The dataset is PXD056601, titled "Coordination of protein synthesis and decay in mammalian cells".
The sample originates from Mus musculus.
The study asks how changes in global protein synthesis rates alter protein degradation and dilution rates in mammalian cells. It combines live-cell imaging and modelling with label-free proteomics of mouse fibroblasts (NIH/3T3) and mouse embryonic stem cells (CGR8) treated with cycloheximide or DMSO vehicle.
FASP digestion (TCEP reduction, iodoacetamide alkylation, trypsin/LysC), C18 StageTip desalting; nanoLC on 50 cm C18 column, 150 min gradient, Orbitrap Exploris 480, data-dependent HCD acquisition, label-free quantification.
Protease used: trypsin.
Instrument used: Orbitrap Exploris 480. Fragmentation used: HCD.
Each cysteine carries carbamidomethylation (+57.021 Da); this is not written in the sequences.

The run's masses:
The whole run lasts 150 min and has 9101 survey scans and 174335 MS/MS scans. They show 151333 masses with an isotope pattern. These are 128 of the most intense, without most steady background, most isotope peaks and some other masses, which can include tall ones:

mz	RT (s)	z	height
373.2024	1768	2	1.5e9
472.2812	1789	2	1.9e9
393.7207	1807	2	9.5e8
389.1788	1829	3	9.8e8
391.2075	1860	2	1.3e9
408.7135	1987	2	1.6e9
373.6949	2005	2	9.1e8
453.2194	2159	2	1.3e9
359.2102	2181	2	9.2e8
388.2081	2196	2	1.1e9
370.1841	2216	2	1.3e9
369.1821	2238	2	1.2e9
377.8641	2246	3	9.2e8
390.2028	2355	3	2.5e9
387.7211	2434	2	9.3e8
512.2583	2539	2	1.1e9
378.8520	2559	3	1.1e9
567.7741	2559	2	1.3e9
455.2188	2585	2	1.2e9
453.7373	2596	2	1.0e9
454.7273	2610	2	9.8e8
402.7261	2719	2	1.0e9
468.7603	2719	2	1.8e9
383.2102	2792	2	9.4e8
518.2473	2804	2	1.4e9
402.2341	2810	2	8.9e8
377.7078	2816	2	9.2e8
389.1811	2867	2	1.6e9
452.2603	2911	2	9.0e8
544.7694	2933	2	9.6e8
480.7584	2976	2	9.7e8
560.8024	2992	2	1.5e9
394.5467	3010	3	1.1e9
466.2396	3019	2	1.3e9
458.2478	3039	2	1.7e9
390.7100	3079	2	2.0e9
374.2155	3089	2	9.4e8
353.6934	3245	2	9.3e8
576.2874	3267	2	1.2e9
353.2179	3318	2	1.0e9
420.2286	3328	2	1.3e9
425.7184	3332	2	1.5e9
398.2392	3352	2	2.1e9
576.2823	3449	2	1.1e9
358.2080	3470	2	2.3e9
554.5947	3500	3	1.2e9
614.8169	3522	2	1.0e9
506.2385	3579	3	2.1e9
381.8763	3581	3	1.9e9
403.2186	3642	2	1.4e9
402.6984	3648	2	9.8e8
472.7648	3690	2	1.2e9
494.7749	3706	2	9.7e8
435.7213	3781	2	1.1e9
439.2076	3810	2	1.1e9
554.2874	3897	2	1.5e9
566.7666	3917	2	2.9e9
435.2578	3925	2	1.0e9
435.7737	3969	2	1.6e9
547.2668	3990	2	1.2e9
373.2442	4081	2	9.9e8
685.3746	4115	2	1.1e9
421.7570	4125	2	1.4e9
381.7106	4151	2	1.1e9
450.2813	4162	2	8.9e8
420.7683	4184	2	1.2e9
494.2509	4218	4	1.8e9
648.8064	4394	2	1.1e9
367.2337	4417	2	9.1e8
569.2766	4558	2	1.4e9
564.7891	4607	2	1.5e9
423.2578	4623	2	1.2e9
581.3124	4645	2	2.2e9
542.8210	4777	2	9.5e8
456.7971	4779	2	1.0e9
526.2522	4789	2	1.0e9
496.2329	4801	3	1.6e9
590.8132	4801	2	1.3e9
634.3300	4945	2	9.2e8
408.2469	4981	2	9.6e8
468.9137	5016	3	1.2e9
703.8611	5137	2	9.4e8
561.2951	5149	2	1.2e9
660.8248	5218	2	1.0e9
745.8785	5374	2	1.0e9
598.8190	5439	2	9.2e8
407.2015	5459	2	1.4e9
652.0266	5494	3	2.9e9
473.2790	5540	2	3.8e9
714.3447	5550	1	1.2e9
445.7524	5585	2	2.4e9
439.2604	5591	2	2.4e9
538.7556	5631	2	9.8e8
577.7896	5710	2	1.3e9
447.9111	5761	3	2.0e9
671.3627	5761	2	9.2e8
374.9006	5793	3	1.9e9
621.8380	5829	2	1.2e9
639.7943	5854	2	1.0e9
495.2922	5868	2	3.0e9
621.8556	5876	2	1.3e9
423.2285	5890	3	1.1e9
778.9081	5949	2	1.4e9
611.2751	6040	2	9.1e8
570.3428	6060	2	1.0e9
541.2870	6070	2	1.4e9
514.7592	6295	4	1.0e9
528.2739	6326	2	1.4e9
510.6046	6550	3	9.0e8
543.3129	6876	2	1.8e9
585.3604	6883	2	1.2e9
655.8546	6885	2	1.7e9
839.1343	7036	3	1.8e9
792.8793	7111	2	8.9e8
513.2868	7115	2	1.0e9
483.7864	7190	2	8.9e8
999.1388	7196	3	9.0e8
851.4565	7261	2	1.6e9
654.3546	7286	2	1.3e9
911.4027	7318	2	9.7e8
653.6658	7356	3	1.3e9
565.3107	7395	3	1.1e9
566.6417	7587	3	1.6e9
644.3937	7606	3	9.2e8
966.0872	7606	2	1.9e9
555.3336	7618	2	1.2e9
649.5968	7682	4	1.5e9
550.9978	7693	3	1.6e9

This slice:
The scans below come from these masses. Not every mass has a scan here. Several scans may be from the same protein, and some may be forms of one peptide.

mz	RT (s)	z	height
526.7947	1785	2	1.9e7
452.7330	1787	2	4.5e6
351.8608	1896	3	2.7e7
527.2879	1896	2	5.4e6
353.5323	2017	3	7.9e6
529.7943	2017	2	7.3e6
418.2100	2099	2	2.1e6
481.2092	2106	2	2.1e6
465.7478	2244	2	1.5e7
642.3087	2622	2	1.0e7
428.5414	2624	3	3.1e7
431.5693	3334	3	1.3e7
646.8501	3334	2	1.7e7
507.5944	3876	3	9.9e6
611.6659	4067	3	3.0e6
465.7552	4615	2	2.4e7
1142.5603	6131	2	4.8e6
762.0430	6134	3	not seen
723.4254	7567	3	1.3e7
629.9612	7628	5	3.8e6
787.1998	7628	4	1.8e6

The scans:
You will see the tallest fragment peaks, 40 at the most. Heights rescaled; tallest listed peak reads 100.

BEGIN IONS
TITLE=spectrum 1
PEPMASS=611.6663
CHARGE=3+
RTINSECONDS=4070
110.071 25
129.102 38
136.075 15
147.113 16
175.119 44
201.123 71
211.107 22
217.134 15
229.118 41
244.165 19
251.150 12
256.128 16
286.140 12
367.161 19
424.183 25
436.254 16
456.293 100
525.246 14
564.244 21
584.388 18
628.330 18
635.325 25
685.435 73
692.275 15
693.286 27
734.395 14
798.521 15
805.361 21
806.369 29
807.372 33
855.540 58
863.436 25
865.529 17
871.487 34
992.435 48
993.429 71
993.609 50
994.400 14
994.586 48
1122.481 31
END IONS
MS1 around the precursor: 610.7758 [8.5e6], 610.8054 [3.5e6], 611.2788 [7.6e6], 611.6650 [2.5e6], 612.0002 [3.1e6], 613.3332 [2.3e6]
Ranking: {"HLQAQGVEVPSKDSLPK": "90%"}
Protein: Eukaryotic translation initiation factor 5B (Eif5b, Q05D44)
Labelled peaks:
* 147.113 = y1
* 244.165 = y2
* 871.487 = y8
* 251.150 = b2
* 635.325 = b6
* 734.395 = b7
* 863.436 = b8
* 129.102 = y1-H2O
* 110.071 = imm(H)
Probably co-isolated: VEGELEEMER, charge 2, m/z 610.78; its peaks: y1 175.119, b2 229.118, b3 286.140, y4 564.244, y5 693.286, y6 806.369, y8 992.435

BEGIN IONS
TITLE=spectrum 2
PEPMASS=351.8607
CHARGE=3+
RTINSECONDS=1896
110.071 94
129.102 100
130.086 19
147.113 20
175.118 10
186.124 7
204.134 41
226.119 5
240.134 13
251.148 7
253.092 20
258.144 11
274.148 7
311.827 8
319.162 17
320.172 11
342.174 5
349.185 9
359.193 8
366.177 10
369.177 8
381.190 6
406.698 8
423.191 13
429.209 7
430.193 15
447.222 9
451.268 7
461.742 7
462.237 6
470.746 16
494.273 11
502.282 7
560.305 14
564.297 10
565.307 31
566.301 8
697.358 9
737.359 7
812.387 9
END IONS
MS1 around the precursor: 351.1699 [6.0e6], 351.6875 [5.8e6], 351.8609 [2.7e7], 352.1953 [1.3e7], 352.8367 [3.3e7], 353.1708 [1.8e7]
Ranking: {"IKDHLQN(+0.98)GK": "99%"}
Protein: Nucleolar RNA helicase 2 (Ddx21, Q9JIK5)
Labelled peaks:
* 147.113 = y1
* 204.134 = y2
* 319.162 = y3
* 447.222 = y4
* 560.305 = y5
* 697.358 = y6
* 349.185 = y6 2+
* 812.387 = y7
* 406.698 = y7 2+
* 470.746 = y8 2+
* 494.273 = b4
* 129.102 = y1-H2O
* 130.086 = y1-NH3
* 186.124 = y2-H2O
* 429.209 = y4-H2O
* 430.193 = y4-NH3
* 461.742 = y8-H2O 2+
* 462.237 = y8-NH3 2+
* 251.148 = HL internal
* 253.092 = DH internal
* 366.177 = DHL internal
* 381.190 = KDH internal
* 110.071 = imm(H)

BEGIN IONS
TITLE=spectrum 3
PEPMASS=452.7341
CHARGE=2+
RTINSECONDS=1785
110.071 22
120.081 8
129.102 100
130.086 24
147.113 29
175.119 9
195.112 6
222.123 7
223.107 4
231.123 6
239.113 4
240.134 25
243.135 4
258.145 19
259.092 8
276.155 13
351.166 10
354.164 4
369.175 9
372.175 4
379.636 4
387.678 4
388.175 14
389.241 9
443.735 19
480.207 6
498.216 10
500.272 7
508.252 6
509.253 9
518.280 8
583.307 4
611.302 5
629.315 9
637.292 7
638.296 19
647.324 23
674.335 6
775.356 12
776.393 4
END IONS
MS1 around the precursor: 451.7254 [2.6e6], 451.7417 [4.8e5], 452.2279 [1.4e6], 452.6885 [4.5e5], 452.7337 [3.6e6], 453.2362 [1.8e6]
Ranking: {"EKEEIEK": "50%", "EKEELEK": "50%"}
Protein: Eukaryotic translation initiation factor 5B (Eif5b, Q05D44) (or a close relative)
Labelled peaks, taking the likeliest candidate:
* 147.113 = y1
* 276.155 = y2
* 389.241 = y3
* 518.280 = y4
* 647.324 = y5
* 258.145 = b2
* 629.315 = b5
* 129.102 = y1-H2O
* 130.086 = y1-NH3
* 500.272 = y4-H2O
* 240.134 = b2-H2O
* 369.175 = b3-H2O
* 498.216 = b4-H2O
* 611.302 = b5-H2O
* 243.135 = EI internal
* 259.092 = EE internal
* 354.164 = EEI-H2O internal
* 372.175 = EEI internal

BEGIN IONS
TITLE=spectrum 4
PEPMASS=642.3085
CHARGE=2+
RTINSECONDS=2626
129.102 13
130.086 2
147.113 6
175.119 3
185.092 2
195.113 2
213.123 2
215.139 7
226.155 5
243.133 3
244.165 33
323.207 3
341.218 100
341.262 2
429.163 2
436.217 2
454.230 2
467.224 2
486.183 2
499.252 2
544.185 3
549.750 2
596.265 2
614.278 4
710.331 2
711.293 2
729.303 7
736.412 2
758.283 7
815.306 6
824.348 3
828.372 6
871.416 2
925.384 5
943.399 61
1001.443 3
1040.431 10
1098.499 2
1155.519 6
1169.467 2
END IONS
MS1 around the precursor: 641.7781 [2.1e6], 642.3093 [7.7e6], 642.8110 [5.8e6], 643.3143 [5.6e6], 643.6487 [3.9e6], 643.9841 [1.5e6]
Ranking: {"KGPSEDDVDPPK": "99%"}
Protein: Nucleolar RNA helicase 2 (Ddx21, Q9JIK5)
Labelled peaks:
* 147.113 = y1
* 244.165 = y2
* 341.218 = y3
* 1001.443 = y9
* 1098.499 = y10
* 549.750 = y10 2+
* 1155.519 = y11
* 499.252 = b5
* 614.278 = b6
* 729.303 = b7
* 828.372 = b8
* 943.399 = b9
* 129.102 = y1-H2O
* 130.086 = y1-NH3
* 226.155 = y2-H2O
* 323.207 = y3-H2O
* 596.265 = b6-H2O
* 711.293 = b7-H2O
* 925.384 = b9-H2O
* 185.092 = PS internal
* 195.113 = PP internal
* 429.163 = PSED internal
* 544.185 = PSEDD internal
Probably co-isolated: LESENNEYER, charge 2, m/z 641.78; its peaks: y1 175.119, b2 243.133, y3 467.224, y6 824.348, y8 1040.431, y9 1169.467

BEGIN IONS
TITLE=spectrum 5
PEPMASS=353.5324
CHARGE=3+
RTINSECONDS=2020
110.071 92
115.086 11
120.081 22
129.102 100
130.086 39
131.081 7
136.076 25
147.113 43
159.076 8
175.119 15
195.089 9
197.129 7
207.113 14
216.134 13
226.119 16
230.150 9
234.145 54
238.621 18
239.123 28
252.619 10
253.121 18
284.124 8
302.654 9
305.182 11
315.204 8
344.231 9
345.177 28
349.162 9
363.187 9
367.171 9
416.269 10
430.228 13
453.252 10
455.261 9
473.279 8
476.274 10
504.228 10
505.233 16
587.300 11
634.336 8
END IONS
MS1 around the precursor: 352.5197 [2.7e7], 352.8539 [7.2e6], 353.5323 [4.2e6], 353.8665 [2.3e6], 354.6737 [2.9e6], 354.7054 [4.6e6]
Ranking: {"KTPQQLESK": "99%"}
Protein: Eukaryotic translation initiation factor 5B (Eif5b, Q05D44)
Labelled peaks:
* 147.113 = y1
* 234.145 = y2
* 363.187 = y3
* 476.274 = y4
* 230.150 = b2
* 455.261 = b4
* 129.102 = y1-H2O
* 130.086 = y1-NH3
* 216.134 = y2-H2O
* 345.177 = y3-H2O
* 587.300 = y5-NH3

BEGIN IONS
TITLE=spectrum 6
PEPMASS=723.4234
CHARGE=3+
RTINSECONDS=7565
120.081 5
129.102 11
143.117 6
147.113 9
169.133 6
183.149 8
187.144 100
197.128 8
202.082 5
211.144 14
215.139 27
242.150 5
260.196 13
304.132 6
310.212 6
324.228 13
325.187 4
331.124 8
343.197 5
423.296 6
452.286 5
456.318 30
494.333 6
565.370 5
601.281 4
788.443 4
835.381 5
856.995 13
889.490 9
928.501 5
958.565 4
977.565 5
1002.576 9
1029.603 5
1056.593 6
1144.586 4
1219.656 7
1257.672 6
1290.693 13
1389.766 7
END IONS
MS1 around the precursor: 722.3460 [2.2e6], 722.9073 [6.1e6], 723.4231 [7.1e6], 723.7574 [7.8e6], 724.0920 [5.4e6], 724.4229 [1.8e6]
Ranking: {"TLAGLPLLVAYKDDEIPVLK": "99%"}
Protein: Eukaryotic translation initiation factor 5B (Eif5b, Q05D44)
Labelled peaks:
* 147.113 = y1
* 260.196 = y2
* 456.318 = y4
* 928.501 = y8
* 1056.593 = y9
* 1219.656 = y10
* 1290.693 = y11
* 1389.766 = y12
* 856.995 = y15 2+
* 977.565 = y18 2+
* 215.139 = b2
* 343.197 = b4
* 129.102 = y1-H2O
* 197.128 = b2-H2O
* 325.187 = b4-H2O
* 1002.576 = b19-H2O 2+
* 187.144 = a2
* 183.149 = LP-CO internal
* 211.144 = LP internal
* 242.150 = LAG internal
* 310.212 = IPV internal
* 324.228 = LPL internal
* 423.296 = PLLV internal
* 494.333 = PLLVA internal

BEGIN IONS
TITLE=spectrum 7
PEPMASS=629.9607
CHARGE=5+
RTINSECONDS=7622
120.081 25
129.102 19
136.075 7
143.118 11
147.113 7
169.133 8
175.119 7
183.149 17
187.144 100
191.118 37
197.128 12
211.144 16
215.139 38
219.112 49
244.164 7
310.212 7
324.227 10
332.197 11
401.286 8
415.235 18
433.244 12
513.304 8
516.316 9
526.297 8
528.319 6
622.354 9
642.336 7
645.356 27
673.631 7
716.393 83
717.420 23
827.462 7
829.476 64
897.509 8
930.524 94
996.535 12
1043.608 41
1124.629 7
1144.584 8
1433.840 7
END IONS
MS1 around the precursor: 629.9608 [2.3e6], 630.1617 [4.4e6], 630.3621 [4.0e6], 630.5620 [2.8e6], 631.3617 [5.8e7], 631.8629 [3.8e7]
Relative to scan 6, the neutral mass is about 977.52 Da heavier. Shared peaks include that scan's b2 and y1. Shifted by that mass: that scan's y4 to 1433.840 (y12 here).
Ranking: {"TLAGLPLLVAYKDDEIPVLKDELIHELK": "90%"}
Protein: Eukaryotic translation initiation factor 5B (Eif5b, Q05D44)
Labelled peaks:
* 147.113 = y1
* 526.297 = y4
* 996.535 = y8
* 1124.629 = y9
* 1433.840 = y12
* 717.420 = y12 2+
* 516.316 = y13 3+
* 827.462 = y21 3+
* 897.509 = y23 3+
* 215.139 = b2
* 129.102 = y1-H2O
* 622.354 = y5-NH3
* 829.476 = y14-H2O 2+
* 197.128 = b2-H2O
* 187.144 = a2
* 310.212 = IPV internal
* 324.227 = LPL internal
* 136.075 = imm(Y)

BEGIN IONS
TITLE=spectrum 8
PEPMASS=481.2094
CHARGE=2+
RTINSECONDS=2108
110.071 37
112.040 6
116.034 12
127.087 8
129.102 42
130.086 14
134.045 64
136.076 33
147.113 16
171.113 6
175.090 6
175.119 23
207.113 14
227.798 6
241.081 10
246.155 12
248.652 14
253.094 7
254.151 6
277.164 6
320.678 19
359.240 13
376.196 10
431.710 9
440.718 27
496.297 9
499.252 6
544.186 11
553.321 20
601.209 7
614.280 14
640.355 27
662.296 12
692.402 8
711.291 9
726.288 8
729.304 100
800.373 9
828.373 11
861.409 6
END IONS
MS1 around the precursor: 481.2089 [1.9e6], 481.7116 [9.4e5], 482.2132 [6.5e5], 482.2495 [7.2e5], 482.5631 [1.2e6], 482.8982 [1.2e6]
Compared with scan 4, this peptide measures about 322.20 Da lighter. Shared peaks include scan 4's b5, b6, b7 and b8.
Ranking: {"KGPSEDDVD": "98%"}
Protein: Nucleolar RNA helicase 2 (Ddx21, Q9JIK5)
Labelled peaks:
* 134.045 = y1
* 499.252 = b5
* 614.280 = b6
* 729.304 = b7
* 828.373 = b8
* 116.034 = y1-H2O
* 711.291 = b7-H2O
* 800.373 = a8
* 544.186 = PSEDD internal

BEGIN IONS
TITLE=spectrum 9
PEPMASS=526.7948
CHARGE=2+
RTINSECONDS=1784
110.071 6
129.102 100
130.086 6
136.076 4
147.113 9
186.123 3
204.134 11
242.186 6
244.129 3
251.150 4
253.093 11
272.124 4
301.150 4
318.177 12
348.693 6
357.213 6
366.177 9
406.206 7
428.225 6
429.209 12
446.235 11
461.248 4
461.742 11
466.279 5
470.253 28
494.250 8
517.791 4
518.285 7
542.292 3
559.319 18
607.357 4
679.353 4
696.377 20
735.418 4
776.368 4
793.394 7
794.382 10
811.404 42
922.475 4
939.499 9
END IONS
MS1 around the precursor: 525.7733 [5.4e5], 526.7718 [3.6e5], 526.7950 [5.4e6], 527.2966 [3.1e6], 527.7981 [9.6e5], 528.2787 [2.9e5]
Against scan 2, this peptide measures about 0.99 Da lighter. Shared peaks include scan 2's y1 and y2. Moved by the same mass, divided by the ion's charge: that scan's y3 to 318.177, y4 to 446.235, y5 to 559.319, y6 to 696.377, y6 2+ to 348.693.
Ranking: {"IKDHLQNGK": "99%"}
Protein: Nucleolar RNA helicase 2 (Ddx21, Q9JIK5)
Labelled peaks:
* 147.113 = y1
* 204.134 = y2
* 318.177 = y3
* 446.235 = y4
* 559.319 = y5
* 696.377 = y6
* 348.693 = y6 2+
* 811.404 = y7
* 406.206 = y7 2+
* 939.499 = y8
* 470.253 = y8 2+
* 242.186 = b2
* 357.213 = b3
* 607.357 = b5
* 735.418 = b6
* 129.102 = y1-H2O
* 130.086 = y1-NH3
* 186.123 = y2-H2O
* 301.150 = y3-NH3
* 428.225 = y4-H2O
* 429.209 = y4-NH3
* 542.292 = y5-NH3
* 679.353 = y6-NH3
* 793.394 = y7-H2O
* 794.382 = y7-NH3
* 922.475 = y8-NH3
* 461.248 = y8-H2O 2+
* 461.742 = y8-NH3 2+
* 517.791 = precursor-H2O 2+
* 518.285 = precursor-NH3 2+
* 244.129 = KD internal
* 251.150 = HL internal
* 253.093 = DH internal
* 366.177 = DHL internal
* 110.071 = imm(H)

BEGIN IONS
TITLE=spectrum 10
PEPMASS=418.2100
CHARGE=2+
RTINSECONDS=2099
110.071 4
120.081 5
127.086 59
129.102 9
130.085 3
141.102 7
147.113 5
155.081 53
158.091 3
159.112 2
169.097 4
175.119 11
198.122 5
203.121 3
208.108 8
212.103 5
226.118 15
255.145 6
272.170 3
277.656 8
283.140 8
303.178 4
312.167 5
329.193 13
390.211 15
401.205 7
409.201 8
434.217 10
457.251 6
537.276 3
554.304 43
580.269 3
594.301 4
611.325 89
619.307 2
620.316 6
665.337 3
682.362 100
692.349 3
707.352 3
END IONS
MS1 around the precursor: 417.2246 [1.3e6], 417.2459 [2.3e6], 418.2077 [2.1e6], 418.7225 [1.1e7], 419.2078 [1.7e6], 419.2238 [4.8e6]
Ranking: {"QSSVMQR": "90%"}
Protein: Nuclear pore complex protein Nup160 (Nup160, Q9Z0W3)
Labelled peaks:
* 175.119 = y1
* 303.178 = y2
* 434.217 = y3
* 620.316 = y5
* 707.352 = y6
* 158.091 = y1-NH3
* 409.201 = precursor-H2O 2+

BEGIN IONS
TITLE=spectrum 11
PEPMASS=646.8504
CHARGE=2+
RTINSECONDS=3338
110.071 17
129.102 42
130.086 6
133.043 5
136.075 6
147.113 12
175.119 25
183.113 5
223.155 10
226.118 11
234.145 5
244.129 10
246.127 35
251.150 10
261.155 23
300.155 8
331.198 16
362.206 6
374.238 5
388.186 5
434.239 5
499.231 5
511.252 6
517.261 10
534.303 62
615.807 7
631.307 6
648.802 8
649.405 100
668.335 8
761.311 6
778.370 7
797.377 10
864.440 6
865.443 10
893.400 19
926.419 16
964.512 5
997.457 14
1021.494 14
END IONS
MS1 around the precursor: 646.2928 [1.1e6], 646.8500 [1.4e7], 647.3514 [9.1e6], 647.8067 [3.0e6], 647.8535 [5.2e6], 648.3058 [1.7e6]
Against scan 1, this peptide measures about 540.29 Da lighter. Recurring here: that scan's b2 and y1. Shifted by that mass: that scan's y8 to 331.198 (y3 here).
Ranking: {"HLQAQGVEVPSK": "90%"}
Protein: Eukaryotic translation initiation factor 5B (Eif5b, Q05D44)
Labelled peaks:
* 147.113 = y1
* 234.145 = y2
* 331.198 = y3
* 251.150 = b2
* 129.102 = y1-H2O
* 130.086 = y1-NH3
* 223.155 = a2
* 110.071 = imm(H)
Probably co-isolated: CLKDEDPYVR, charge 2, m/z 647.81; its peaks: y1 175.119, y4 534.303, b6 761.311, y6 778.370, y7 893.400, y8 1021.494

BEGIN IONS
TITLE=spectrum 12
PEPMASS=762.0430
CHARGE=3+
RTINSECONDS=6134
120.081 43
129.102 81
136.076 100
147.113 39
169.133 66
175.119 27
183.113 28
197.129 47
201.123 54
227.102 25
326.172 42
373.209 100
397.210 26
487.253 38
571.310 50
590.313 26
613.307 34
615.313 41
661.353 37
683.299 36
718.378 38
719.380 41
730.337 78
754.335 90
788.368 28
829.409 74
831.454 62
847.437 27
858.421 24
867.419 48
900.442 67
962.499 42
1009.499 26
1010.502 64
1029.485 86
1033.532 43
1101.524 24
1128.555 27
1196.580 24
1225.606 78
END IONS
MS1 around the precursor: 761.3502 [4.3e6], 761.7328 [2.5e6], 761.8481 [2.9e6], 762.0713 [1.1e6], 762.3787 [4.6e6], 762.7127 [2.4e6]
Ranking: {"EVSETLEISAPVEAVDQGGPEK": "99%"}
Protein: Eukaryotic translation initiation factor 5B (Eif5b, Q05D44)
Labelled peaks:
* 147.113 = y1
* 373.209 = y3
* 487.253 = y5
* 615.313 = y6
* 730.337 = y7
* 829.409 = y8
* 900.442 = y9
* 1029.485 = y10
* 1128.555 = y11
* 1225.606 = y12
* 613.307 = y12 2+
* 788.368 = b7
* 129.102 = y1-H2O
* 201.123 = a2
* 326.172 = PVE internal
* 397.210 = APVE internal
Probably co-isolated: IIKPTLTQESAAYIAEEYSR, charge 3, m/z 761.74; its peaks: y1 175.119, y5 683.299, y6 754.335, y7 867.419, y9 1101.524

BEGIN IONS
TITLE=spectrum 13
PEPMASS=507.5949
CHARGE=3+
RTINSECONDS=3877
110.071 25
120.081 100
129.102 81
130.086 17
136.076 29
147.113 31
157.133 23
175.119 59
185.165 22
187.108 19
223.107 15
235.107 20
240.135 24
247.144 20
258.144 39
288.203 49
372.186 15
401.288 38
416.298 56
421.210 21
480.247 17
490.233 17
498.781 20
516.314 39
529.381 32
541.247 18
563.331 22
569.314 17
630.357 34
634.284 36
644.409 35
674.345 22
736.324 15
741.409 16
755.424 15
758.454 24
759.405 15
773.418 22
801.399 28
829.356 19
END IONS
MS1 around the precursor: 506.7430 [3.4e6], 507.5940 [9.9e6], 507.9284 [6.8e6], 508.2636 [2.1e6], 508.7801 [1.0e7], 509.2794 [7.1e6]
Ranking: {"KKQDFDENDILR": "99%"}
Protein: Eukaryotic translation initiation factor 5B (Eif5b, Q05D44)
Labelled peaks:
* 175.119 = y1
* 288.203 = y2
* 401.288 = y3
* 516.314 = y4
* 630.357 = y5
* 759.405 = y6
* 129.102 = b2 2+
* 372.186 = KQD internal
* 120.081 = imm(F)

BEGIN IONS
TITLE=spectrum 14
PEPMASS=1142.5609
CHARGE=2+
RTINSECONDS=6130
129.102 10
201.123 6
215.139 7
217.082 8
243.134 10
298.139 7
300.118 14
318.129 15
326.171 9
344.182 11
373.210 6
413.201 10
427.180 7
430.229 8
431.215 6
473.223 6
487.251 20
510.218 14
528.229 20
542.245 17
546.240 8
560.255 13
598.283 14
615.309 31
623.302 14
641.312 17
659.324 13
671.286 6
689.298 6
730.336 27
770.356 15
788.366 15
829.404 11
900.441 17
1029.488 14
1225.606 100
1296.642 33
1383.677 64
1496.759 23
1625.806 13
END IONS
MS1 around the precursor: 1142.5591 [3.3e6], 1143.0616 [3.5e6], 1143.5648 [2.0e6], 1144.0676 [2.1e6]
The same neutral mass as scan 12, at another charge and at about the same time. The peaks in common include scan 12's y3, y5, y6, y7, y8, y9, y10 and y12.
Ranking: {"EVSETLEISAPVEAVDQGGPEK": "99%"}
Protein: Eukaryotic translation initiation factor 5B (Eif5b, Q05D44)
Labelled peaks:
* 373.210 = y3
* 430.229 = y4
* 487.251 = y5
* 615.309 = y6
* 730.336 = y7
* 829.404 = y8
* 900.441 = y9
* 1029.488 = y10
* 1225.606 = y12
* 1296.642 = y13
* 1383.677 = y14
* 1496.759 = y15
* 1625.806 = y16
* 546.240 = b5
* 659.324 = b6
* 788.366 = b7
* 129.102 = y1-H2O
* 413.201 = y4-NH3
* 598.283 = y6-NH3
* 298.139 = b3-H2O
* 427.180 = b4-H2O
* 528.229 = b5-H2O
* 641.312 = b6-H2O
* 770.356 = b7-H2O
* 201.123 = a2
* 215.139 = TL internal
* 217.082 = SE internal
* 243.134 = LE internal
* 300.118 = SET-H2O internal
* 318.129 = SET internal
* 326.171 = PVE internal
* 344.182 = ETL internal
* 431.215 = SETL internal
* 473.223 = ETLE internal

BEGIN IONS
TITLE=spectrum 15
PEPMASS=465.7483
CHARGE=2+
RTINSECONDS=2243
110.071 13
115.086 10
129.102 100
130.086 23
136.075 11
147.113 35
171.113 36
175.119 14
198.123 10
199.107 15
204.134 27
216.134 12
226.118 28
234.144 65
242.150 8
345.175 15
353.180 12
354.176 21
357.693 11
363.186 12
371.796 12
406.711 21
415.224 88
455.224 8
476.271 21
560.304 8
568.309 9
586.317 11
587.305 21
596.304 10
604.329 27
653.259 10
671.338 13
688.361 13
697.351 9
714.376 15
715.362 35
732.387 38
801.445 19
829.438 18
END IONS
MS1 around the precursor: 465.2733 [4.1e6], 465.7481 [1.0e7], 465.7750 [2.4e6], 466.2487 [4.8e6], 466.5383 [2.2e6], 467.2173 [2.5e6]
Relative to scan 5, the neutral mass is about 128.09 Da lighter. The peaks in common include scan 5's y1, y2, y3 and y4.
Ranking: {"TPQQLESK": "99%"}
Protein: Eukaryotic translation initiation factor 5B (Eif5b, Q05D44)
Labelled peaks:
* 147.113 = y1
* 234.144 = y2
* 363.186 = y3
* 476.271 = y4
* 604.329 = y5
* 732.387 = y6
* 829.438 = y7
* 415.224 = y7 2+
* 199.107 = b2
* 455.224 = b4
* 568.309 = b5
* 697.351 = b6
* 129.102 = y1-H2O
* 130.086 = y1-NH3
* 216.134 = y2-H2O
* 345.175 = y3-H2O
* 586.317 = y5-H2O
* 587.305 = y5-NH3
* 714.376 = y6-H2O
* 715.362 = y6-NH3
* 357.693 = y6-H2O 2+
* 406.711 = y7-NH3 2+
* 171.113 = a2
* 198.123 = PQ-CO internal
* 226.118 = PQ internal
* 242.150 = QL internal
* 354.176 = PQQ internal
* 596.304 = PQQLE internal

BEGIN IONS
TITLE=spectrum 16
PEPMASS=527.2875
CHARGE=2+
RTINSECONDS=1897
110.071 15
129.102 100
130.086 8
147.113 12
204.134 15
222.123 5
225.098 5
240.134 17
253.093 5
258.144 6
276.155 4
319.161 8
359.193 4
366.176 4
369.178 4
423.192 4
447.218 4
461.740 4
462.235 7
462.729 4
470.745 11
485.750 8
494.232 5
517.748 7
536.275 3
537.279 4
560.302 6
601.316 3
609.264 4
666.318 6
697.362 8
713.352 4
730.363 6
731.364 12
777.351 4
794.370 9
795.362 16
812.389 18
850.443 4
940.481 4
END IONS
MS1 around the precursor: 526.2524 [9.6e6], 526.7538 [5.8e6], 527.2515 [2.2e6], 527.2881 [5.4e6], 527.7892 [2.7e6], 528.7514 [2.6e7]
Same neutral mass as scan 2, at another charge and at about the same time. The peaks in common include that scan's y1, y2, y3, y4, y5, y6, y7 and y8 2+.
Ranking: {"IKDHLQN(+0.98)GK": "99%"}
Protein: Nucleolar RNA helicase 2 (Ddx21, Q9JIK5)
Labelled peaks:
* 147.113 = y1
* 204.134 = y2
* 319.161 = y3
* 447.218 = y4
* 560.302 = y5
* 697.362 = y6
* 812.389 = y7
* 940.481 = y8
* 470.745 = y8 2+
* 850.443 = b7
* 129.102 = y1-H2O
* 130.086 = y1-NH3
* 794.370 = y7-H2O
* 795.362 = y7-NH3
* 461.740 = y8-H2O 2+
* 462.235 = y8-NH3 2+
* 366.176 = DHL internal
* 494.232 = DHLQ internal
* 110.071 = imm(H)

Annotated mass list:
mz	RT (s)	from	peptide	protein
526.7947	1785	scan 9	IKDHLQNGK	Ddx21
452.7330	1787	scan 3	EKEEIEK (I or L uncertain)	Eif5b (or a close relative)
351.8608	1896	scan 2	IKDHLQN(+0.98)GK	Ddx21
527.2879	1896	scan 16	IKDHLQN(+0.98)GK	Ddx21
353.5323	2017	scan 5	KTPQQLESK	Eif5b
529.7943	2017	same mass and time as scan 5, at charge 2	KTPQQLESK	Eif5b
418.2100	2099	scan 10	QSSVMQR	Nup160
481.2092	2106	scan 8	KGPSEDDVD	Ddx21
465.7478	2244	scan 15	TPQQLESK	Eif5b
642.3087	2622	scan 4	KGPSEDDVDPPK	Ddx21
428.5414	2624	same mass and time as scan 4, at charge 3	KGPSEDDVDPPK	Ddx21
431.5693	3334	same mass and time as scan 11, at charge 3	HLQAQGVEVPSK	Eif5b
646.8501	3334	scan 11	HLQAQGVEVPSK	Eif5b
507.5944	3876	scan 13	KKQDFDENDILR	Eif5b
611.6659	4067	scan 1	HLQAQGVEVPSKDSLPK	Eif5b
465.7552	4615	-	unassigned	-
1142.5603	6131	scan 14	EVSETLEISAPVEAVDQGGPEK	Eif5b
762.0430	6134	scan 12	EVSETLEISAPVEAVDQGGPEK	Eif5b
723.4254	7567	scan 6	TLAGLPLLVAYKDDEIPVLK	Eif5b
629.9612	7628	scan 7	TLAGLPLLVAYKDDEIPVLKDELIHELK	Eif5b
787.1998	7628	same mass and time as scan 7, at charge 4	TLAGLPLLVAYKDDEIPVLKDELIHELK	Eif5b

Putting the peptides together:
- Scans 1, 3, 5, 6, 7, 11, 12, 13, 14 and 15: 9 peptides of Eukaryotic translation initiation factor 5B (Eif5b, Q05D44). These scans cover residues 49-60, 256-262, 424-440, 452-482 and 937-964 of its 1216 residues. 1 of the peptides could also come from a close relative.
- Scans 2, 4, 8, 9 and 16: 3 peptides of Nucleolar RNA helicase 2 (Ddx21, Q9JIK5). These scans cover residues 61-72 and 391-399 of its 851 residues.